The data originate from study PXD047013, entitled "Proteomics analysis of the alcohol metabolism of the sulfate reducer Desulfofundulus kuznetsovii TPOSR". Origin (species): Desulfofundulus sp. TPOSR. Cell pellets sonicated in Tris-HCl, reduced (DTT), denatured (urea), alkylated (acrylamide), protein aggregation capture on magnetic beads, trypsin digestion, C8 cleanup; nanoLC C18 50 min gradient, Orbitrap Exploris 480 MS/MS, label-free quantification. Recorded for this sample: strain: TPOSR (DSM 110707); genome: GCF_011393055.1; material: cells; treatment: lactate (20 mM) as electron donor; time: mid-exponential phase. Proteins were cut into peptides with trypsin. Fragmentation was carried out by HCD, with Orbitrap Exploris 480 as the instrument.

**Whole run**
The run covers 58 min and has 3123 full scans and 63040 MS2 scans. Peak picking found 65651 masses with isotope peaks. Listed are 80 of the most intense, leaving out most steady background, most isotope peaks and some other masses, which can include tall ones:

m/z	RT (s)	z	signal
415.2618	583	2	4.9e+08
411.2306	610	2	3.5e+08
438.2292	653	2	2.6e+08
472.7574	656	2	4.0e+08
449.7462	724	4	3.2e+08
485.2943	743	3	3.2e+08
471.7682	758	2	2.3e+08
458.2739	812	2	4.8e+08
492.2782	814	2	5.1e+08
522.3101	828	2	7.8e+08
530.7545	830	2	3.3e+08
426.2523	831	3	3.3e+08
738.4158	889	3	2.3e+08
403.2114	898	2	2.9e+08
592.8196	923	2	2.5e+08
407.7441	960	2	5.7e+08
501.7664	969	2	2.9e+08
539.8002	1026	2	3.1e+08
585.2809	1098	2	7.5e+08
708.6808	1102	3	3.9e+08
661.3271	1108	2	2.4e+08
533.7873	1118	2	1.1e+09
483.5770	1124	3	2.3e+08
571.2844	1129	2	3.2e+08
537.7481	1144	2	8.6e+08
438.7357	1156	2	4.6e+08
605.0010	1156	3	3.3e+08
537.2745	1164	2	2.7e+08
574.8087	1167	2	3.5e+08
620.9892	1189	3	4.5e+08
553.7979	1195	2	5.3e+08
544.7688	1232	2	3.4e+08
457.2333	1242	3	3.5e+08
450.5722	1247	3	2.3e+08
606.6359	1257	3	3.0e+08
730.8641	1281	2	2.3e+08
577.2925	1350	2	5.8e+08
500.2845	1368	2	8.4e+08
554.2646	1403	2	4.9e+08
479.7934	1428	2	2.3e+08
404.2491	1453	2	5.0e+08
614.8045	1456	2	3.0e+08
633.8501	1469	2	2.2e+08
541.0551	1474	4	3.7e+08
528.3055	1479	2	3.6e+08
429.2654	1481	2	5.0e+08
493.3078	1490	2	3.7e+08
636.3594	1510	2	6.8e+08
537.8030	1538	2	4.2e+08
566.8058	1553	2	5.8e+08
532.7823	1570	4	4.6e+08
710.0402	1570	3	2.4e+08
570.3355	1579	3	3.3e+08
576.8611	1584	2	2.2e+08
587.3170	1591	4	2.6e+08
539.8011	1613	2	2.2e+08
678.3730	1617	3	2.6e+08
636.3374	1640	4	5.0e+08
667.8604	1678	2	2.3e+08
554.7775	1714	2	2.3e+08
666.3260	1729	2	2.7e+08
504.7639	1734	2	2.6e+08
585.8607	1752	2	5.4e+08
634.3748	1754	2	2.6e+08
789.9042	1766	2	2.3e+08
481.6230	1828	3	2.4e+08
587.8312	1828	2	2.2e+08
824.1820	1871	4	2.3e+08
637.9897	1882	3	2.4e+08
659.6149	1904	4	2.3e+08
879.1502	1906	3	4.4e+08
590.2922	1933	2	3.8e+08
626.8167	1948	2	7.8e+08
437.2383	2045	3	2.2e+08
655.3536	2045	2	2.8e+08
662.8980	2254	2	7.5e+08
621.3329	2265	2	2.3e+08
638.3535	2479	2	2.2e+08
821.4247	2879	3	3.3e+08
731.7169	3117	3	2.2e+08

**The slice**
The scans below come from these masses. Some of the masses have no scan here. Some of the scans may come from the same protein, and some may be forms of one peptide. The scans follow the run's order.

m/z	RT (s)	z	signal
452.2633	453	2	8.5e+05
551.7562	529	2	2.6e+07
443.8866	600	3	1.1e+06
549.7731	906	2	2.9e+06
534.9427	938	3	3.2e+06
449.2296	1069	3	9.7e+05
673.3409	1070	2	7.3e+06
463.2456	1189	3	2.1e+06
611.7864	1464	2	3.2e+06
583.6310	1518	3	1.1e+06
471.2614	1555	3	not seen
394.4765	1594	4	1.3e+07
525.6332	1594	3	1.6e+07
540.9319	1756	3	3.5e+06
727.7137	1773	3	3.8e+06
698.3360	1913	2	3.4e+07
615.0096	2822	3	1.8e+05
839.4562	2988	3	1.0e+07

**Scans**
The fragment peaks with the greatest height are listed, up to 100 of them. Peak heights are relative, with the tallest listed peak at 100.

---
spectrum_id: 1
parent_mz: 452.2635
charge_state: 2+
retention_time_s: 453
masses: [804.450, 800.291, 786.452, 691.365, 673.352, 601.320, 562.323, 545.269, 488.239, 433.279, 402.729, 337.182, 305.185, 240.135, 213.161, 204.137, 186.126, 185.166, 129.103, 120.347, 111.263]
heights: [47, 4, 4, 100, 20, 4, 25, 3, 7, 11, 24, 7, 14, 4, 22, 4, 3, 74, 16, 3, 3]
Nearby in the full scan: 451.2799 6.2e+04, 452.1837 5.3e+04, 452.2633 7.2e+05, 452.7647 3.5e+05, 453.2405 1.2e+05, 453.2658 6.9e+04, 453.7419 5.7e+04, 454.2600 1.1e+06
Call: VLEEKTGK - almost certain, 99%
Assigned peaks: [(691.365, "y(6)"), (185.166, "a(2)"), (804.450, "y(7)"), (562.323, "y(5)"), (402.729, "y(7)(2+)"), (213.161, "b(2)"), (673.352, "y(6)-18"), (129.103, "y(1)-18"), (305.185, "y(3)"), (433.279, "y(4)"), (337.182, "y(6)-18(2+)"), (488.239, "internal EEKT"), (204.137, "y(2)"), (186.126, "y(2)-18")]

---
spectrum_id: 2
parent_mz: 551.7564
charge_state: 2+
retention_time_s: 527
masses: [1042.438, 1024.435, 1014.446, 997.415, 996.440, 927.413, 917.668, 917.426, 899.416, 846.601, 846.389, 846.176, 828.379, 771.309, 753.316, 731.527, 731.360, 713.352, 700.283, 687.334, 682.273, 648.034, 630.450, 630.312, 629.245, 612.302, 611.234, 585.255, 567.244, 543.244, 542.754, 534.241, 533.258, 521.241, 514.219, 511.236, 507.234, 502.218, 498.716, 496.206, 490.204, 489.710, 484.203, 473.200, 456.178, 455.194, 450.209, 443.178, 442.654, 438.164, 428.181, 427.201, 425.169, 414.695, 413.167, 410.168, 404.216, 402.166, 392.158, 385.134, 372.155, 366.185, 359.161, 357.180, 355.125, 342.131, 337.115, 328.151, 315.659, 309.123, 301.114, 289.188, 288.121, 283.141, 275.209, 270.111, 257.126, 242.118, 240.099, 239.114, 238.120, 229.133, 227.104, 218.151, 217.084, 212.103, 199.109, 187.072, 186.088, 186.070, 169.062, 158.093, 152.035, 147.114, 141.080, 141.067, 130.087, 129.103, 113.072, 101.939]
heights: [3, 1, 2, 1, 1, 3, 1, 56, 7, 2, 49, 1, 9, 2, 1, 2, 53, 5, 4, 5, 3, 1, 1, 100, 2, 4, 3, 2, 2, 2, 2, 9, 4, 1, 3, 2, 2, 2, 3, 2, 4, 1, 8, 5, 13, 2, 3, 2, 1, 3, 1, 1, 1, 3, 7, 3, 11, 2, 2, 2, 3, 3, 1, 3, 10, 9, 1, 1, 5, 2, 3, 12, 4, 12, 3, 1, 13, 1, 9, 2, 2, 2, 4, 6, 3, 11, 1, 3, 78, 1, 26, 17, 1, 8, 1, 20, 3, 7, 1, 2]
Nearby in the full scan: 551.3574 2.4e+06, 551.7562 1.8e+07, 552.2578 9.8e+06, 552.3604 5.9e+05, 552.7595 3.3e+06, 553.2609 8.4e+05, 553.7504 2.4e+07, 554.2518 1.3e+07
Call: ANADTPEDAAK - almost certain, 99%
Assigned peaks: [(630.312, "y(6)"), (186.088, "b(2)"), (917.426, "y(9)"), (731.360, "y(7)"), (846.389, "y(8)"), (169.062, "b(2)-17"), (158.093, "a(2)"), (257.126, "b(3)"), (456.178, "b(5)-17"), (289.188, "y(3)"), (404.216, "y(4)"), (355.125, "b(4)-17"), (240.099, "b(3)-17"), (828.379, "y(8)-18"), (342.131, "internal PED"), (484.203, "internal PEDAA"), (147.114, "y(1)"), (413.167, "internal PEDA"), (129.103, "y(1)-18"), (899.416, "y(9)-18"), (218.151, "y(2)"), (315.659, "y(6)(2+)"), (473.200, "b(5)"), (713.352, "y(7)-18"), (612.302, "y(6)-18"), (533.258, "y(5)"), (288.121, "internal ADT"), (227.104, "internal PE"), (450.209, "y(9)-18(2+)"), (682.273, "b(7)-17"), (366.185, "y(7)(2+)"), (301.114, "internal NAD"), (187.072, "internal AD"), (357.180, "y(7)-18(2+)"), (217.084, "internal DT"), (130.087, "y(1)-17"), (372.155, "b(4)"), (414.695, "y(8)-18(2+)"), (543.244, "p-17(2+)"), (507.234, "y(10)-18(2+)"), (1014.446, "y(10)-17"), (402.166, "internal NADT"), (443.178, "internal DTPE"), (542.754, "p-18(2+)"), (239.114, "b(3)-18"), (229.133, "a(3)"), (455.194, "b(5)-18"), (270.111, "internal ADT-18"), (199.109, "internal TP"), (328.151, "internal TPE")]

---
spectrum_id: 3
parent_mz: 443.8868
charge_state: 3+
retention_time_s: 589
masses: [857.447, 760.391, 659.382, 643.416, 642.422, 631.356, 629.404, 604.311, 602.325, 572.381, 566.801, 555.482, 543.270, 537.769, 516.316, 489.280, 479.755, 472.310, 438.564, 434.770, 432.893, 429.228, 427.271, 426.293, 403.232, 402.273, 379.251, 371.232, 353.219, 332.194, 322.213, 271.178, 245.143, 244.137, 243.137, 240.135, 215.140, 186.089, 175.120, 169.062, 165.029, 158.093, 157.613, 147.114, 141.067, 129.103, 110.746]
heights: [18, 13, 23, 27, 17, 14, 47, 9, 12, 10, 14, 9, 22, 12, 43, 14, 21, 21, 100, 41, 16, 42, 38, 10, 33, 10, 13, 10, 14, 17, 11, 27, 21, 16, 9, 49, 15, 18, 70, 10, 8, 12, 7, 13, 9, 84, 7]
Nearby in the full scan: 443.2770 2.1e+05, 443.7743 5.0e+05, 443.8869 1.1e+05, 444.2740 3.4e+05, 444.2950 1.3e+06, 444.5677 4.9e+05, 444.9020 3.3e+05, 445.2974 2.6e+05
Against scan 2, the neutral mass is about 227.14 Da heavier. Shared peaks include that scan's b(2). Moved by the same mass, divided by the ion's charge: that scan's y(3) to 516.316 (y(5) here), y(4) to 631.356 (y(6) here), y(5) to 760.391 (y(7) here), y(6) to 857.447 (y(8) here), y(6)(2+) to 429.228 (y(8)(2+) here).
Call: ANADTPEDAAKAR - almost certain, 99%
Assigned peaks: [(175.120, "y(1)"), (516.316, "y(5)"), (429.228, "y(8)(2+)"), (271.178, "internal AAK"), (479.755, "y(9)(2+)"), (857.447, "y(8)"), (186.089, "b(2)"), (631.356, "y(6)"), (760.391, "y(7)"), (158.093, "a(2)"), (169.062, "b(2)-17")]

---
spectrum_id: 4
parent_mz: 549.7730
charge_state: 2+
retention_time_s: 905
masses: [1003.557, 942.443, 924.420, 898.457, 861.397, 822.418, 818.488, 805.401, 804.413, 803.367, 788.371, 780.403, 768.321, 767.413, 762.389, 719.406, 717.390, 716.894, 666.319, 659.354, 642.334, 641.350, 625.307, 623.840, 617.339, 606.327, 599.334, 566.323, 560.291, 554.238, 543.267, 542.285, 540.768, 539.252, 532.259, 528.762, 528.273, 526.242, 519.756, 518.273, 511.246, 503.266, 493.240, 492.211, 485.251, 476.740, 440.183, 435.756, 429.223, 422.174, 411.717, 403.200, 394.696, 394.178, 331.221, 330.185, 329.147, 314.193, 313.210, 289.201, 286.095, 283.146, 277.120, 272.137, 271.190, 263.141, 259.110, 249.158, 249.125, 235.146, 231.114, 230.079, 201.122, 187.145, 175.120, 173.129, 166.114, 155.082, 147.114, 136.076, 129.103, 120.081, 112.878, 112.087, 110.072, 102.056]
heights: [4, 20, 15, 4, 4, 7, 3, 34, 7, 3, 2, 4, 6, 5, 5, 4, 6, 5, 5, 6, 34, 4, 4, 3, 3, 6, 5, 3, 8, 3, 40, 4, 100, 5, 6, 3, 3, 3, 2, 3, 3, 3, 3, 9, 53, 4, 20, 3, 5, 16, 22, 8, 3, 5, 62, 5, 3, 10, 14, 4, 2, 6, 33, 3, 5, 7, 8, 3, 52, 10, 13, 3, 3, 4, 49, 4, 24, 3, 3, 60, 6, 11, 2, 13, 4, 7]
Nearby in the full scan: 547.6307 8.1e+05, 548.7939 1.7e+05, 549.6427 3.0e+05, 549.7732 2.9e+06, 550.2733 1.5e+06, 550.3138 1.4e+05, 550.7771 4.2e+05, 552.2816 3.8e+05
Call: EFYVNDRR - almost certain, 99%
Assigned peaks: [(540.768, "p-18(2+)"), (331.221, "y(2)"), (136.076, "imm. Y"), (485.251, "y(7)(2+)"), (249.125, "a(2)"), (175.120, "y(1)"), (543.267, "y(4)-17"), (642.334, "y(5)-17"), (805.401, "y(6)-17"), (277.120, "b(2)"), (411.717, "y(6)(2+)"), (440.183, "b(3)"), (422.174, "b(3)-18"), (924.420, "b(7)"), (313.210, "y(2)-18"), (112.087, "imm. R-17"), (120.081, "imm. F"), (235.146, "internal YV-28"), (314.193, "y(2)-17"), (492.211, "internal YVND"), (560.291, "y(4)"), (259.110, "b(2)-18"), (403.200, "y(6)-17(2+)"), (822.418, "y(6)"), (263.141, "internal YV"), (102.056, "a(1)"), (804.413, "y(6)-18"), (768.321, "b(6)"), (659.354, "y(5)"), (539.252, "b(4)"), (429.223, "y(3)-17"), (330.185, "y(5)(2+)"), (476.740, "y(7)-17(2+)"), (641.350, "y(5)-18"), (542.285, "y(4)-18"), (272.137, "y(4)-17(2+)"), (329.147, "internal VND"), (230.079, "internal ND")]

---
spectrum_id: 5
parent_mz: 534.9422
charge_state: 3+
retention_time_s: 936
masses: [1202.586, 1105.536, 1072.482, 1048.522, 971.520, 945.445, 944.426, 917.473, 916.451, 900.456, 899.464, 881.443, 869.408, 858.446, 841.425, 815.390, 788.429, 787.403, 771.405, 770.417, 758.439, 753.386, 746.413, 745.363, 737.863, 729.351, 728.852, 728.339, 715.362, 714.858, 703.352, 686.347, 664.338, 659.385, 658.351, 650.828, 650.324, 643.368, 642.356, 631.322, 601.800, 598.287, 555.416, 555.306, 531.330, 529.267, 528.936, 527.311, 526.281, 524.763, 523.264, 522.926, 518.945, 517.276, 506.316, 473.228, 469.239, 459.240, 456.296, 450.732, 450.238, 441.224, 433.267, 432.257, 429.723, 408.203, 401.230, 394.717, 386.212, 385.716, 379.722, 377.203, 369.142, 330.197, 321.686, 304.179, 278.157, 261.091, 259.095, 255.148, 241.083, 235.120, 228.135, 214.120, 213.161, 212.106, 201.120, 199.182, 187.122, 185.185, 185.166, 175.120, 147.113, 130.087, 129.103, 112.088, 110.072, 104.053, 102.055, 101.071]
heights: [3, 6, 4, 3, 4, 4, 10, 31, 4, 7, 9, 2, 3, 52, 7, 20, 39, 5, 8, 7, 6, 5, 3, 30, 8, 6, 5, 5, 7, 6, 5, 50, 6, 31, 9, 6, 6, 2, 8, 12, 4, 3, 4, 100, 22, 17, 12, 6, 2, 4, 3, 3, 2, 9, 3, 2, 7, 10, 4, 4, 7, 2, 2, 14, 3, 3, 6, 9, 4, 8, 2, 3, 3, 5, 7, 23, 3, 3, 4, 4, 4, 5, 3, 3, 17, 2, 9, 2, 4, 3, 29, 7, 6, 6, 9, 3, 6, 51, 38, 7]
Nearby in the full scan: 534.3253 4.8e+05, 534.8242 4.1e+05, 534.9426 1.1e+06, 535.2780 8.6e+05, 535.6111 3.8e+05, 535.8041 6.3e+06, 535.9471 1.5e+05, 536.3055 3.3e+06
Call: RFPPGMEEQVREK - almost certain, 99%
Assigned peaks: [(555.306, "b(5)"), (104.053, "imm. M"), (686.347, "b(6)"), (788.429, "y(6)"), (102.055, "imm. E"), (917.473, "y(7)"), (659.385, "y(5)"), (304.179, "b(2)"), (531.330, "y(4)"), (815.390, "b(7)"), (529.267, "p-17(3+)"), (432.257, "y(3)"), (528.936, "p-18(3+)"), (944.426, "b(8)"), (459.240, "y(7)(2+)"), (658.351, "a(6)"), (201.120, "b(3)(2+)"), (394.717, "y(6)(2+)"), (129.103, "y(1)-18"), (899.464, "y(7)-18"), (642.356, "y(5)-17"), (385.716, "y(6)-18(2+)"), (771.405, "y(6)-17"), (450.238, "y(7)-18(2+)"), (900.456, "y(7)-17"), (321.686, "y(5)-17(2+)"), (101.071, "imm. Q"), (770.417, "y(6)-18"), (715.362, "y(12)-18(2+) M+1"), (664.338, "b(11)(2+)"), (714.858, "y(12)-18(2+)"), (1105.536, "y(9)"), (650.828, "y(11)(2+) M+1"), (650.324, "y(11)(2+)"), (147.113, "y(1)"), (130.087, "y(1)-17"), (401.230, "b(3)"), (729.351, "b(12)(2+) M+1"), (527.311, "a(5)"), (728.852, "b(12)(2+)"), (330.197, "y(5)(2+)"), (1072.482, "b(9)"), (241.083, "internal EE-18"), (450.732, "y(7)-17(2+)"), (601.800, "y(10)(2+)"), (524.763, "y(8)(2+)"), (259.095, "internal EE"), (1202.586, "y(10)"), (278.157, "b(5)(2+)"), (261.091, "internal ME"), (1048.522, "y(8)"), (112.088, "imm. R-17"), (408.203, "b(7)(2+)"), (228.135, "internal QV")]

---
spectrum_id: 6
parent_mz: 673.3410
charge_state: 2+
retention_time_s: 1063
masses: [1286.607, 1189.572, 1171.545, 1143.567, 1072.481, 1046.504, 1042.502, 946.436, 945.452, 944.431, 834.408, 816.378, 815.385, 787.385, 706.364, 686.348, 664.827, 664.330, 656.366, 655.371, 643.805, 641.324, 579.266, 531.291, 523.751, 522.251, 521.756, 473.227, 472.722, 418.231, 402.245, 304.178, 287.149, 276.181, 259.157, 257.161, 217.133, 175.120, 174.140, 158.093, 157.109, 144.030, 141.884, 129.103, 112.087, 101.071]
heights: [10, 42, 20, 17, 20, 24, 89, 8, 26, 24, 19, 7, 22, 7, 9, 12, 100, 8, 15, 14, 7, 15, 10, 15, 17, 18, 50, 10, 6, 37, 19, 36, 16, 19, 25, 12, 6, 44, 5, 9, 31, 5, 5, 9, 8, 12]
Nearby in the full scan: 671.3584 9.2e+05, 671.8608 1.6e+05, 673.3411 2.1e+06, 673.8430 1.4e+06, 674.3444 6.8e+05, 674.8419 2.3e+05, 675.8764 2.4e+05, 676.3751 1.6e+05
Relative to scan 5, the neutral mass is about 257.14 Da lighter. The peaks in common include that scan's b(2), b(6), b(7), b(8) and b(9). Shifted by that mass, divided by the ion's charge: that scan's y(3) to 175.120 (y(1) here), y(5) to 402.245 (y(3) here), y(6) to 531.291 (y(4) here), y(10) to 945.452 (y(8) here), y(10)(2+) to 473.227 (y(8)(2+) here).
Call: RFPPGMEEQVR - almost certain, 99%
Assigned peaks: [(664.827, "p-17(2+)"), (1042.502, "y(9)"), (521.756, "y(9)(2+)"), (175.120, "y(1)"), (1189.572, "y(10)"), (304.178, "b(2)"), (157.109, "y(1)-18"), (945.452, "y(8)"), (944.431, "b(8)"), (815.385, "b(7)"), (1072.481, "b(9)"), (1171.545, "b(10)"), (276.181, "a(2)"), (402.245, "y(3)"), (1143.567, "a(10)"), (287.149, "b(2)-17"), (531.291, "y(4)"), (686.348, "b(6)"), (257.161, "y(2)-17"), (101.071, "imm. Q"), (473.227, "y(8)(2+)"), (158.093, "y(1)-17"), (664.330, "p-18(2+)"), (112.087, "imm. R-17"), (472.722, "b(8)(2+)")]

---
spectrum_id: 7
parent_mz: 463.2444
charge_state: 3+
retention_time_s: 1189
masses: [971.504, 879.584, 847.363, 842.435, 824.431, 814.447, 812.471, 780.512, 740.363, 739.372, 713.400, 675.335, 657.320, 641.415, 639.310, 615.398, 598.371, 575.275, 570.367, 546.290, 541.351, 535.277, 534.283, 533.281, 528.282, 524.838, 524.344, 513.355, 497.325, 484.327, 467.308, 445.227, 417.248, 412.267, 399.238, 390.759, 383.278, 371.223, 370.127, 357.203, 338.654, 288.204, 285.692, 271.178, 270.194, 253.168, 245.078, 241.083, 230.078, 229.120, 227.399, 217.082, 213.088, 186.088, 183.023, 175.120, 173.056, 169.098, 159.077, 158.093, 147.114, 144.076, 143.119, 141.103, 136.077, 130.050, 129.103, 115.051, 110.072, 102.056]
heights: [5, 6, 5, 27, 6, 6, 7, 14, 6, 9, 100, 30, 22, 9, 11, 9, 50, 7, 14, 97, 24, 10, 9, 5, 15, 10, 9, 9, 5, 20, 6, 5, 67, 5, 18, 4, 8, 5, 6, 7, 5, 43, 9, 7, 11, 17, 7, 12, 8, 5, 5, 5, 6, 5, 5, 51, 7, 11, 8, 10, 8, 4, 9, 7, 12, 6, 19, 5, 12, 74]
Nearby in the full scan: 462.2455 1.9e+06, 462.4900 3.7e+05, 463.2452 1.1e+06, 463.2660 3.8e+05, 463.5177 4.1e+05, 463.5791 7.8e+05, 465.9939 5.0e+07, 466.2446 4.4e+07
Call: LRLTGGDEEELR - almost certain, 99%
Assigned peaks: [(713.400, "b(7)"), (546.290, "y(4)"), (102.056, "imm. E"), (417.248, "y(3)"), (175.120, "y(1)"), (598.371, "b(6)"), (288.204, "y(2)"), (675.335, "y(5)"), (842.435, "b(8)"), (541.351, "b(5)"), (657.320, "y(5)-18"), (484.327, "b(4)"), (399.238, "y(3)-18"), (253.168, "b(2)-17"), (528.282, "y(4)-18"), (270.194, "b(2)"), (158.093, "y(1)-17"), (513.355, "a(5)"), (383.278, "b(3)"), (230.078, "internal GGD"), (159.077, "internal TG"), (357.203, "b(7)(2+)"), (245.078, "internal DE"), (173.056, "internal GD"), (271.178, "b(5)(2+)"), (824.431, "b(8)-18"), (814.447, "a(8)"), (217.082, "internal DE-28"), (115.051, "internal GG")]

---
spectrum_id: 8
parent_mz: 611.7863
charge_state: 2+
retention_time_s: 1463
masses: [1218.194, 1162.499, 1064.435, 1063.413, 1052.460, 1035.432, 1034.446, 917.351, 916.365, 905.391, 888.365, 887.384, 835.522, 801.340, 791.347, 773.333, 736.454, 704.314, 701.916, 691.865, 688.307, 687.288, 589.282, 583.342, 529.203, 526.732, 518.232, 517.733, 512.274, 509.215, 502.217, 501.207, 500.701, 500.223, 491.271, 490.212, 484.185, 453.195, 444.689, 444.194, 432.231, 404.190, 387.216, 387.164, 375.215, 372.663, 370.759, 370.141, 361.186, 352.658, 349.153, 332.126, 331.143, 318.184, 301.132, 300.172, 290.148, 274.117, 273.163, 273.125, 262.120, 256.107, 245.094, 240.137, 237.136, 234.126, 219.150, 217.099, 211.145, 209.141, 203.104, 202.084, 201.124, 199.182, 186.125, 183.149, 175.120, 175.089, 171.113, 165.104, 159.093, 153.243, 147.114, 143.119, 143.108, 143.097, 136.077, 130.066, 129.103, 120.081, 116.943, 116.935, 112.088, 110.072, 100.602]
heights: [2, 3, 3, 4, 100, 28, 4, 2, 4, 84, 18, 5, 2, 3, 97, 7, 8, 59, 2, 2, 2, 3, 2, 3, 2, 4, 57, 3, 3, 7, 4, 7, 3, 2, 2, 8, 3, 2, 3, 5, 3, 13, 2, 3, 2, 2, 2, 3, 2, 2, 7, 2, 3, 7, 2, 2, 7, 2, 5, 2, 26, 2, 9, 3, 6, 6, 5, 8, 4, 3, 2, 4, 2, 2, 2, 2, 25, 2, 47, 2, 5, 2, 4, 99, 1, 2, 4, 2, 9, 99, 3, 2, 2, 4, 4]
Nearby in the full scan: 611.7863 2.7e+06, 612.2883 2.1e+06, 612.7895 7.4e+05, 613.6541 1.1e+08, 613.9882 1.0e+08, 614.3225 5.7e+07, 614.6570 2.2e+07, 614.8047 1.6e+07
Call: AVFNSWNNDR - almost certain, 99%
Assigned peaks: [(1052.460, "y(8)"), (143.119, "a(2)"), (120.081, "imm. F"), (791.347, "y(6)"), (905.391, "y(7)"), (704.314, "y(5)"), (518.232, "y(4)"), (171.113, "b(2)"), (1035.432, "y(8)-17"), (262.120, "internal FN"), (175.120, "y(1)"), (888.365, "y(7)-17"), (404.190, "y(3)"), (349.153, "internal FNS"), (501.207, "y(4)-17"), (290.148, "y(2)"), (318.184, "b(3)"), (773.333, "y(6)-18"), (234.126, "internal FN-28"), (159.093, "imm. W"), (887.384, "y(7)-18"), (444.194, "y(7)-18(2+)"), (202.084, "internal NS"), (526.732, "y(8)(2+)"), (1034.446, "y(8)-18"), (687.288, "y(5)-17"), (517.733, "y(8)-18(2+)"), (444.689, "y(7)-17(2+)"), (387.164, "y(3)-17"), (432.231, "b(4)"), (331.143, "internal FNS-18"), (112.088, "imm. R-17"), (453.195, "y(7)(2+)"), (688.307, "b(6)-17"), (301.132, "internal WN"), (361.186, "internal VFN"), (500.223, "y(4)-18"), (300.172, "b(3)-18"), (274.117, "internal SW"), (352.658, "y(5)(2+)")]

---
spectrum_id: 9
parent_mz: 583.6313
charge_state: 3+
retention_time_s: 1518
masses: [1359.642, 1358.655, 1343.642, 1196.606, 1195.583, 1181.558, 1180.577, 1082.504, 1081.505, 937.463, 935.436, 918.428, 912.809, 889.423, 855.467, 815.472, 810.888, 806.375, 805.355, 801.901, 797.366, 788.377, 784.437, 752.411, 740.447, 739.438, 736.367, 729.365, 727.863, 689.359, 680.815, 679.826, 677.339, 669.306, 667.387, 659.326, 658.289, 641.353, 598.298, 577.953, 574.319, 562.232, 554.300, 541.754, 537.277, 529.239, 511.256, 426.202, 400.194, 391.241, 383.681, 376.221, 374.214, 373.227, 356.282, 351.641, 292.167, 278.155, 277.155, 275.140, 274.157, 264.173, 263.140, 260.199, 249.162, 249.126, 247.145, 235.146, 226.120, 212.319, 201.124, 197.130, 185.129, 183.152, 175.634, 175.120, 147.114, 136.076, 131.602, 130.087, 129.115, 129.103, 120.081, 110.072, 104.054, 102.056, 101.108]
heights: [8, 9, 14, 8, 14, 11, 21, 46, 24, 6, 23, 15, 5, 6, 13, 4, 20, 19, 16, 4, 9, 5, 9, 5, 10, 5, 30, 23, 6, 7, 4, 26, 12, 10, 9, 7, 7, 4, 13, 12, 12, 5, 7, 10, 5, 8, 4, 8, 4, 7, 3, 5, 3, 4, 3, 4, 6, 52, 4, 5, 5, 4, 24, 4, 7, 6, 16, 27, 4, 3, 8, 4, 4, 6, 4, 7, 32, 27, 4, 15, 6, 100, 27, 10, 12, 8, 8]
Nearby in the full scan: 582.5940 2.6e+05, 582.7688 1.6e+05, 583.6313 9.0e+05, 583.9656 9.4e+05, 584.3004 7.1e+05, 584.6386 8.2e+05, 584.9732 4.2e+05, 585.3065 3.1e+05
Call: KYVYLFEEGRADMK - almost certain, 99%
Assigned peaks: [(129.103, "y(1)-18"), (278.155, "y(2)"), (1082.504, "y(9)"), (147.114, "y(1)"), (736.367, "b(12)(2+)"), (235.146, "internal YV-28"), (136.076, "imm. Y"), (120.081, "imm. F"), (679.826, "y(11)(2+)"), (263.140, "internal YV"), (729.365, "y(12)(2+)"), (935.436, "y(8)"), (810.888, "y(13)(2+)"), (806.375, "y(7)"), (130.087, "y(1)-17"), (1195.583, "y(10)"), (598.298, "y(10)(2+)"), (577.953, "p-17(3+)"), (677.339, "y(6)"), (104.054, "imm. M"), (541.754, "y(9)(2+)"), (667.387, "b(5)"), (1358.655, "y(11)"), (102.056, "imm. E"), (426.202, "internal YVY"), (101.108, "a(1)"), (249.162, "internal YL-28"), (554.300, "b(4)"), (391.241, "b(3)"), (659.326, "y(6)-18"), (727.863, "b(12)-17(2+)"), (129.115, "imm. R"), (292.167, "b(2)"), (275.140, "b(2)-17"), (274.157, "b(2)-18"), (537.277, "b(4)-17"), (788.377, "y(7)-18"), (373.227, "b(3)-18"), (801.901, "b(13)(2+)"), (400.194, "internal GRAD"), (264.173, "a(2)"), (277.155, "internal YL"), (374.214, "b(3)-17")]

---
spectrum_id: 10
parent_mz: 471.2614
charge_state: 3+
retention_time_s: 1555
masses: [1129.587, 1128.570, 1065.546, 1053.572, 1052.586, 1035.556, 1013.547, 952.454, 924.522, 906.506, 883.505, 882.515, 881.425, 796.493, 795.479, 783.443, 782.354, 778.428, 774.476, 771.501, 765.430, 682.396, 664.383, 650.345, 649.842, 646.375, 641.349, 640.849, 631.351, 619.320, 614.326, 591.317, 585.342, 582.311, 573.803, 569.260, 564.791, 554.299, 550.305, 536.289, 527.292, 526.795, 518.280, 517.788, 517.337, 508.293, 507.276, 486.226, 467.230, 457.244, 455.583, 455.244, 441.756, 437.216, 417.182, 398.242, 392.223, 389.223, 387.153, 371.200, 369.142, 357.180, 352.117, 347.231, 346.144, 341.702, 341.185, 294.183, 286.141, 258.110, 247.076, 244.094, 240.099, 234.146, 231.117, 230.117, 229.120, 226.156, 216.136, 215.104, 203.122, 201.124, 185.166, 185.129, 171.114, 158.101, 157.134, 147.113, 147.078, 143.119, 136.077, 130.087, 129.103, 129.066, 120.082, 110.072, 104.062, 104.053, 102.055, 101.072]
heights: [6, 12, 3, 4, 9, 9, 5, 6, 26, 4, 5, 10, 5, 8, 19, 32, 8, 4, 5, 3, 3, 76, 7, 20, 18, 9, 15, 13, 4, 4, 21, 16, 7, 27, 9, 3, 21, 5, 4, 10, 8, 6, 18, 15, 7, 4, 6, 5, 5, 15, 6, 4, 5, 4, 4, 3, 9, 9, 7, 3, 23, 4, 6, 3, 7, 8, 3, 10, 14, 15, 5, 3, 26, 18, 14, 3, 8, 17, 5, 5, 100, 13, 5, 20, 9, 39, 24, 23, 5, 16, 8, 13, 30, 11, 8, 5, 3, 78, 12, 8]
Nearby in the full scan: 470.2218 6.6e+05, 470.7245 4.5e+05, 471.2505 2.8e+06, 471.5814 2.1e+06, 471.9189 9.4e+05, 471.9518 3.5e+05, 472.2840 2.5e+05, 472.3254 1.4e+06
Call: IAVDMVHEGLISK - almost certain, 99%
Assigned peaks: [(104.053, "imm. M"), (783.443, "y(7)"), (129.103, "y(1)-18"), (157.134, "a(2)"), (147.113, "y(1)"), (614.326, "y(11)(2+)"), (564.791, "y(10)(2+)"), (185.129, "b(2)"), (650.345, "y(12)(2+) M+1"), (649.842, "y(12)(2+)"), (234.146, "y(2)"), (641.349, "y(12)-18(2+) M+1"), (286.141, "internal AVD"), (130.087, "y(1)-17"), (640.849, "y(12)-18(2+)"), (102.055, "imm. E"), (1128.570, "y(10)"), (882.515, "y(8)"), (646.375, "y(6)"), (392.223, "y(7)(2+)"), (346.144, "internal VDM"), (517.337, "y(5)"), (952.454, "b(9)"), (507.276, "y(9)(2+)"), (216.136, "y(2)-18"), (110.072, "imm. H"), (1013.547, "y(9)"), (441.756, "y(8)(2+)"), (417.182, "internal AVDM"), (437.216, "internal HEGL"), (765.430, "y(7)-18"), (1065.546, "b(10)"), (347.231, "y(3)")]
Likely co-fragmented peptide: MVEQELPKYFK (3+, m/z 471.25): b(2) 231.117, y(2) 294.183, y(3) 457.244, y(4) 585.342, y(5) 682.396, y(6) 795.479, y(7) 924.522, y(8) 1052.586

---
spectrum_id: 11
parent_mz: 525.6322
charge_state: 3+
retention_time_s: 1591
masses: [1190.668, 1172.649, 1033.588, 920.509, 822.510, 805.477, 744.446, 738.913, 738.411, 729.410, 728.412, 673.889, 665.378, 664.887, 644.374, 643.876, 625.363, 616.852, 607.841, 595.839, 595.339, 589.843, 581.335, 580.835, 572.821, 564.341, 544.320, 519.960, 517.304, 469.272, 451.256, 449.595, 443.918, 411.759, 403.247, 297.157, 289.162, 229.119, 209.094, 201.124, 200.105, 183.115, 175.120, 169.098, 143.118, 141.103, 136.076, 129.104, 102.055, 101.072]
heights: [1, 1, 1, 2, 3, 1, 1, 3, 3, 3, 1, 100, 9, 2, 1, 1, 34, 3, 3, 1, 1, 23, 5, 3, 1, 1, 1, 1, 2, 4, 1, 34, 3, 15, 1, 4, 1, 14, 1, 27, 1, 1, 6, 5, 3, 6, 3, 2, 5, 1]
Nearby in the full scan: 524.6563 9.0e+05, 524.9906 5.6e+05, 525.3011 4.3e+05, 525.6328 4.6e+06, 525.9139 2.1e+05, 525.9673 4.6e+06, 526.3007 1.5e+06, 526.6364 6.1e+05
Call: VEPAQLDQLLHRR - almost certain, 99%
Assigned peaks: [(673.889, "y(11)(2+)"), (449.595, "y(11)(3+)"), (625.363, "y(10)(2+)"), (201.124, "a(2)"), (589.843, "y(9)(2+)"), (411.759, "y(6)(2+)"), (229.119, "b(2)"), (665.378, "y(11)-17(2+)"), (141.103, "internal PA-28"), (175.120, "y(1)"), (102.055, "imm. E"), (581.335, "y(9)-17(2+)"), (169.098, "internal PA"), (297.157, "internal PAQ"), (469.272, "y(7)(2+)"), (822.510, "y(6)"), (729.410, "y(12)-18(2+)"), (616.852, "y(10)-17(2+)"), (738.913, "y(12)(2+) M+1"), (738.411, "y(12)(2+)"), (580.835, "y(9)-18(2+)"), (664.887, "y(11)-18(2+)"), (517.304, "y(8)-17(2+)"), (920.509, "y(7)-17"), (101.072, "imm. Q"), (451.256, "y(3)-17"), (403.247, "y(6)-17(2+)"), (805.477, "y(6)-17"), (564.341, "y(4)-17"), (200.105, "internal AQ"), (519.960, "p-17(3+)"), (1033.588, "y(8)-17")]

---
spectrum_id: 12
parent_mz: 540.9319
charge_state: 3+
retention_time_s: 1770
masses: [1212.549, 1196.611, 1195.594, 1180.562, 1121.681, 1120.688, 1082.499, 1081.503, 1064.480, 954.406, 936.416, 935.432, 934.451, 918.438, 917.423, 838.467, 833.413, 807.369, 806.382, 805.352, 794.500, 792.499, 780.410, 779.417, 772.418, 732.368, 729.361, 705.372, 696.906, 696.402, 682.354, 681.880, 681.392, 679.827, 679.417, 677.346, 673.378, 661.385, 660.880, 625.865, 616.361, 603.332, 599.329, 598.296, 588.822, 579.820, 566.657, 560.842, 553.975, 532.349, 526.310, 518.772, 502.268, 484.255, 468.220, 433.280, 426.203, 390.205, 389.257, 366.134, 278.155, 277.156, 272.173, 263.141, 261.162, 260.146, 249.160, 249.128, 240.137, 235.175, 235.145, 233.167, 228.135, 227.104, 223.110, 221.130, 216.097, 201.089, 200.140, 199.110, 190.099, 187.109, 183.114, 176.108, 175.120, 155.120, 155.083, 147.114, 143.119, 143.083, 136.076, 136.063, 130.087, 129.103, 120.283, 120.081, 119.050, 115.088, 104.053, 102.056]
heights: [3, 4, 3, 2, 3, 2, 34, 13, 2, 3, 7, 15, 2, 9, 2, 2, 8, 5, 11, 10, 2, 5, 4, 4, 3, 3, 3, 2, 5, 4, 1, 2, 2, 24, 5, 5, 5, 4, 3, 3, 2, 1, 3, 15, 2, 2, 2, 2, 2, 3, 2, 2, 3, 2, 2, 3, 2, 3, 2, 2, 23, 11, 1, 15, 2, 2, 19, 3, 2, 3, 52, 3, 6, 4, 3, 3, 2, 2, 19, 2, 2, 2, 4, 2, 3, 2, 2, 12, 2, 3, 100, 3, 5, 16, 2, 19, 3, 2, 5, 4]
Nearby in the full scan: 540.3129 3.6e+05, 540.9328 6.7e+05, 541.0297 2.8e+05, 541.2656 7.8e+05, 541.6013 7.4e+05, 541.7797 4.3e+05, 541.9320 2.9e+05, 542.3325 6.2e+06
Relative to scan 9, the neutral mass is about 128.10 Da lighter. Shared peaks include scan 9's y(6), y(7), y(8), y(9), y(10), y(10)(2+), y(11)(2+) and y(12)(2+). Moved by the same mass: scan 9's b(3) to 263.141 (b(2) here), b(4) to 426.203 (b(3) here).
Call: YVYLFEEGRADMK - almost certain, 99%
Assigned peaks: [(136.076, "imm. Y"), (235.145, "a(2)"), (1082.499, "y(9)"), (679.827, "y(11)(2+)"), (278.155, "y(2)"), (120.081, "imm. F"), (249.160, "internal YL-28"), (129.103, "y(1)-18"), (263.141, "b(2)"), (935.432, "y(8)"), (598.296, "y(10)(2+)"), (147.114, "y(1)"), (277.156, "internal YL"), (806.382, "y(7)"), (130.087, "y(1)-17"), (104.053, "imm. M"), (677.346, "y(6)"), (102.056, "imm. E"), (729.361, "y(12)(2+)"), (233.167, "internal LF-28"), (1195.594, "y(10)"), (390.205, "internal LFE"), (468.220, "y(8)(2+)"), (917.423, "y(8)-18"), (426.203, "b(3)"), (261.162, "internal LF"), (1064.480, "y(9)-18"), (260.146, "y(2)-18")]
Likely co-fragmented peptide: NLAAEGGTILFVGTKK (3+, m/z 540.31): b(2) 228.135, y(4) 433.280, y(5) 532.349, y(6) 679.417, y(7) 792.499

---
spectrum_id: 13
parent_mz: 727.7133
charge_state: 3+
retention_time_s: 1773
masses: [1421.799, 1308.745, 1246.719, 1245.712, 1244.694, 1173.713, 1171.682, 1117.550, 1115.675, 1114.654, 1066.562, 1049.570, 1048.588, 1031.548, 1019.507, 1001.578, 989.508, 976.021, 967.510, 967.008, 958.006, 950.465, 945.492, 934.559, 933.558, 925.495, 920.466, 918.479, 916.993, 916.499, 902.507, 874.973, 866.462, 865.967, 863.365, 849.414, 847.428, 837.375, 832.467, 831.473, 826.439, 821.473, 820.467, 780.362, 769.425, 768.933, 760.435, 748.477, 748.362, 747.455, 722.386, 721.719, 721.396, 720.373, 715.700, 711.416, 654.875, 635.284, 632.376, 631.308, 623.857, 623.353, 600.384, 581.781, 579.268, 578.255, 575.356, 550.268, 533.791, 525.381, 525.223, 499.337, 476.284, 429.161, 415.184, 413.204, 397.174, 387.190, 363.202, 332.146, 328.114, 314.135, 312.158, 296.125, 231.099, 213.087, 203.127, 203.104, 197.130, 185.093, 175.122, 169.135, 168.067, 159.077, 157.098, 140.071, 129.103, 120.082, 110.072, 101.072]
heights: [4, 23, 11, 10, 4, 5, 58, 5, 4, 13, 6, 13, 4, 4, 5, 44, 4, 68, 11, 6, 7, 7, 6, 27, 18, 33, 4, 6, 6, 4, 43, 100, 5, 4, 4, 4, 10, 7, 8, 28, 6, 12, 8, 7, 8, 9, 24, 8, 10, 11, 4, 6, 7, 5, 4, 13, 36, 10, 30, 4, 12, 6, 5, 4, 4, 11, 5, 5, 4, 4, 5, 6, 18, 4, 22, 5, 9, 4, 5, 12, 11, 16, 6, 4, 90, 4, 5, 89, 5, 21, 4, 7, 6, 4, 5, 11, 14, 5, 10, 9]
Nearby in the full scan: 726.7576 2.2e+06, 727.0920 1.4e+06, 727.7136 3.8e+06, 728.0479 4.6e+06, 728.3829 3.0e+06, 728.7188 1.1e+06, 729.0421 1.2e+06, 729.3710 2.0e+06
Call: TETTPDDIHGIVAAQGVLTSR - almost certain, 99%
Assigned peaks: [(874.973, "y(17)(2+)"), (231.099, "b(2)"), (203.104, "a(2)"), (976.021, "y(19)(2+)"), (1171.682, "y(12)"), (1001.578, "y(10)"), (902.507, "y(9)"), (654.875, "y(13)(2+)"), (925.495, "y(18)(2+)"), (632.376, "y(6)"), (831.473, "y(8)"), (760.435, "y(7)"), (1308.745, "y(13)"), (415.184, "b(4)-18"), (476.284, "y(4)"), (314.135, "b(3)-18"), (129.103, "internal GV-28"), (711.416, "y(14)(2+)"), (1114.654, "y(11)"), (332.146, "b(3)"), (967.510, "y(19)-17(2+)"), (328.114, "internal PDD"), (110.072, "imm. H"), (635.284, "internal PDDIHG"), (101.072, "imm. Q"), (768.933, "y(15)(2+)"), (916.993, "y(18)-17(2+)"), (721.719, "p-18(3+)"), (967.008, "y(19)-18(2+)"), (826.439, "y(16)(2+)"), (157.098, "internal GV"), (866.462, "y(17)-17(2+)"), (575.356, "y(5)"), (363.202, "y(3)"), (213.087, "b(2)-18"), (631.308, "b(12)-18(2+)"), (175.122, "y(1)"), (865.967, "y(17)-18(2+)"), (1031.548, "y(20)-18(2+)"), (429.161, "internal TPDD"), (916.499, "y(18)-18(2+)"), (581.781, "b(11)-18(2+)")]
Likely co-fragmented peptide: KGDHIIGVIPVDSVFTPVRK (3+, m/z 726.42): y(4) 499.337, y(5) 600.384, y(6) 747.455, b(8) 820.467, b(9) 933.558, y(9) 1048.588

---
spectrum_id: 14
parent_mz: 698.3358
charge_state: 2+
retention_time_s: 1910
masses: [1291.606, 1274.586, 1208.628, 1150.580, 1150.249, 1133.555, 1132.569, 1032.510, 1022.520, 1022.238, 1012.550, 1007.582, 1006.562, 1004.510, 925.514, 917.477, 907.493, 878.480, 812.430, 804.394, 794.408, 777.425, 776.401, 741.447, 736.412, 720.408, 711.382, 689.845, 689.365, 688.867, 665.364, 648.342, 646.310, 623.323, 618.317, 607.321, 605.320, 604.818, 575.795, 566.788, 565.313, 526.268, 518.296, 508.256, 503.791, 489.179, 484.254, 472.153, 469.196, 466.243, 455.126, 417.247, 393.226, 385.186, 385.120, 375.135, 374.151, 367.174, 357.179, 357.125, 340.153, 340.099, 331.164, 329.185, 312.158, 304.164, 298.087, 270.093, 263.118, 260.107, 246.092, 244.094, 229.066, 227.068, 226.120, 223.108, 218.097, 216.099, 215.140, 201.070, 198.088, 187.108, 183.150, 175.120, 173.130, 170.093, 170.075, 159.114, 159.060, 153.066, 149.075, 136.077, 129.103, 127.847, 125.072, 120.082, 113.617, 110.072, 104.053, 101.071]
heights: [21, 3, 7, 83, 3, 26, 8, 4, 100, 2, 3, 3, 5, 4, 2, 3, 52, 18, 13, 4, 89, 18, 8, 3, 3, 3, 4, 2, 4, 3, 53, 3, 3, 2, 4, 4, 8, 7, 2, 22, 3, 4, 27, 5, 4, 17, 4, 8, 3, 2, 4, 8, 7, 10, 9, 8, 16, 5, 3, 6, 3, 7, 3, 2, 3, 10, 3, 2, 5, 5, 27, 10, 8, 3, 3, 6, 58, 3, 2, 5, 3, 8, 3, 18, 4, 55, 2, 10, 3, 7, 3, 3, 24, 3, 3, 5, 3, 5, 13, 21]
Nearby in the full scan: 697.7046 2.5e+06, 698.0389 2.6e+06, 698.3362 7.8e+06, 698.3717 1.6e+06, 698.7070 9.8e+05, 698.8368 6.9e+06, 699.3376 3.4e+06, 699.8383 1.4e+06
Call: NMQDIEFTIER - almost certain, 99%
Assigned peaks: [(1022.520, "y(8)"), (794.408, "y(6)"), (1150.580, "y(9)"), (218.097, "a(2)"), (665.364, "y(5)"), (907.493, "y(7)"), (518.296, "y(4)"), (246.092, "b(2)"), (1133.555, "y(9)-17"), (566.788, "y(9)-18(2+)"), (101.071, "imm. Q"), (175.120, "y(1)"), (489.179, "b(4)"), (374.151, "b(3)"), (104.053, "imm. M"), (244.094, "internal QD"), (304.164, "y(2)"), (417.247, "y(3)"), (1132.569, "y(9)-18"), (472.153, "b(4)-17"), (229.066, "b(2)-17"), (375.135, "internal MQD"), (776.401, "y(6)-18"), (357.125, "b(3)-17"), (260.107, "internal MQ"), (120.082, "imm. F"), (1004.510, "y(8)-18"), (216.099, "internal QD-28"), (357.179, "internal QDI"), (648.342, "y(5)-17"), (215.140, "internal TI"), (575.795, "y(9)(2+)")]

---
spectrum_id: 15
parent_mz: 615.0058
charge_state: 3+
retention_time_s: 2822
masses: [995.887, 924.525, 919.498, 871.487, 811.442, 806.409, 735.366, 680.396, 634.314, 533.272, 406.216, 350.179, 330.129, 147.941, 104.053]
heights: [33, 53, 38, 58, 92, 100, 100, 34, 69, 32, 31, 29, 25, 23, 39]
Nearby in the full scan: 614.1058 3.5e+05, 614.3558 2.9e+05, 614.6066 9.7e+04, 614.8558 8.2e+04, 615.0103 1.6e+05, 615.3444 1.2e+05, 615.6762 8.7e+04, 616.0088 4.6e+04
Call: no reliable match

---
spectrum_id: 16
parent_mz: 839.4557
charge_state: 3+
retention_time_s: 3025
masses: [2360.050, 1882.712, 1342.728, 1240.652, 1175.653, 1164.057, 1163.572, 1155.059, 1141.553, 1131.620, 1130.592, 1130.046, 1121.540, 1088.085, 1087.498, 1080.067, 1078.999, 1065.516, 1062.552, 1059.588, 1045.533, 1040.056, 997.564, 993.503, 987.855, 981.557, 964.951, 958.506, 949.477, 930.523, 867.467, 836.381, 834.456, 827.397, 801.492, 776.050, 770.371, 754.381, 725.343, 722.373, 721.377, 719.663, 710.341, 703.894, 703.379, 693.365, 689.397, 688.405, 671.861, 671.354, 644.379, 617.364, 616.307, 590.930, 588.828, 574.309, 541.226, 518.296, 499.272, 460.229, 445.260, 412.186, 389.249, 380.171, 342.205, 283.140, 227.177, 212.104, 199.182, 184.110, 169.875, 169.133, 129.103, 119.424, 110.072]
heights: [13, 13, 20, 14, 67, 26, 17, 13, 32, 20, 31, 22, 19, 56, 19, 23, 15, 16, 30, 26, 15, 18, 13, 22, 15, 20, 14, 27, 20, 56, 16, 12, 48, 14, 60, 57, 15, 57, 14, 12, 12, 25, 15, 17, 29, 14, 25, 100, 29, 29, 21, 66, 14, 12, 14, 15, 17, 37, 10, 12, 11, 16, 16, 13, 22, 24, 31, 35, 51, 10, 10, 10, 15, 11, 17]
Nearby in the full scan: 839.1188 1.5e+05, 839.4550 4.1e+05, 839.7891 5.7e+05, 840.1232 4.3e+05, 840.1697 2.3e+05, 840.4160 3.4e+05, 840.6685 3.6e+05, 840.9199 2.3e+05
Call: LLDPPLHEFLPNAEELAVEITR - almost certain, 99%
Assigned peaks: [(688.405, "y(6)"), (1175.653, "b(10)"), (617.364, "y(5)"), (801.492, "y(7)"), (930.523, "y(8)"), (1088.085, "y(19)(2+)"), (199.182, "a(2)"), (518.296, "y(4)"), (227.177, "b(2)"), (1130.592, "y(10)"), (1062.552, "b(9)"), (671.861, "y(12)(2+) M+1"), (671.354, "y(12)(2+)"), (1059.588, "y(9)"), (283.140, "internal PNA"), (342.205, "b(3)"), (541.226, "internal PNAEE"), (110.072, "imm. H"), (389.249, "y(3)"), (412.186, "internal PNAE"), (445.260, "internal PPLH")]

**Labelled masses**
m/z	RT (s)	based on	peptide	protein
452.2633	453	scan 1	VLEEKTGK	Pyruvate, phosphate dikinase (A0A1M6A5N3)
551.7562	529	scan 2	ANADTPEDAAK	Pyruvate, phosphate dikinase (A0A1M6A5N3)
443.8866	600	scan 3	ANADTPEDAAKAR	Pyruvate, phosphate dikinase (A0A1M6A5N3)
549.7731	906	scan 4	EFYVNDRR	Pyruvate, phosphate dikinase (A0A1M6A5N3)
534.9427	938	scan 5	RFPPGMEEQVREK	Pyruvate, phosphate dikinase (A0A1M6A5N3)
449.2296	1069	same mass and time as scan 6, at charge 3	RFPPGMEEQVR	Pyruvate, phosphate dikinase (A0A1M6A5N3)
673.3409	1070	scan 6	RFPPGMEEQVR	Pyruvate, phosphate dikinase (A0A1M6A5N3)
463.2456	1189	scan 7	LRLTGGDEEELR	Pyruvate, phosphate dikinase (A0A1M6A5N3)
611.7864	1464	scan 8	AVFNSWNNDR	Pyruvate, phosphate dikinase (A0A1M6A5N3)
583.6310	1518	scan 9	KYVYLFEEGRADMK	Pyruvate, phosphate dikinase (A0A1M6A5N3)
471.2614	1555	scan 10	IAVDMVHEGLISK	Pyruvate, phosphate dikinase (A0A1M6A5N3)
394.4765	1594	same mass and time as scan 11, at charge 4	VEPAQLDQLLHRR	Pyruvate, phosphate dikinase (A0A1M6A5N3)
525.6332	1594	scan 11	VEPAQLDQLLHRR	Pyruvate, phosphate dikinase (A0A1M6A5N3)
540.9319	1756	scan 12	YVYLFEEGRADMK	Pyruvate, phosphate dikinase (A0A1M6A5N3)
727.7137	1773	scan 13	TETTPDDIHGIVAAQGVLTSR	Pyruvate, phosphate dikinase (A0A1M6A5N3)
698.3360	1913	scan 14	NMQDIEFTIER	Pyruvate, phosphate dikinase (A0A1M6A5N3)
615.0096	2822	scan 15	not assigned	-
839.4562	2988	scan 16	LLDPPLHEFLPNAEELAVEITR	Pyruvate, phosphate dikinase (A0A1M6A5N3)

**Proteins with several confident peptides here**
- Scans 1, 2, 3, 4, 5, 6, 7, 8, 9, 10, 11, 12, 13, 14 and 16: 15 peptides of Pyruvate, phosphate dikinase (SAMN02745219_00017, A0A1M6A5N3, Desulfofundulus thermosubterraneus). These scans cover residues 5-18, 51-70, 73-80, 210-219, 318-328, 349-361, 368-380, 427-447, 536-548 and 616-649 of its 880 residues.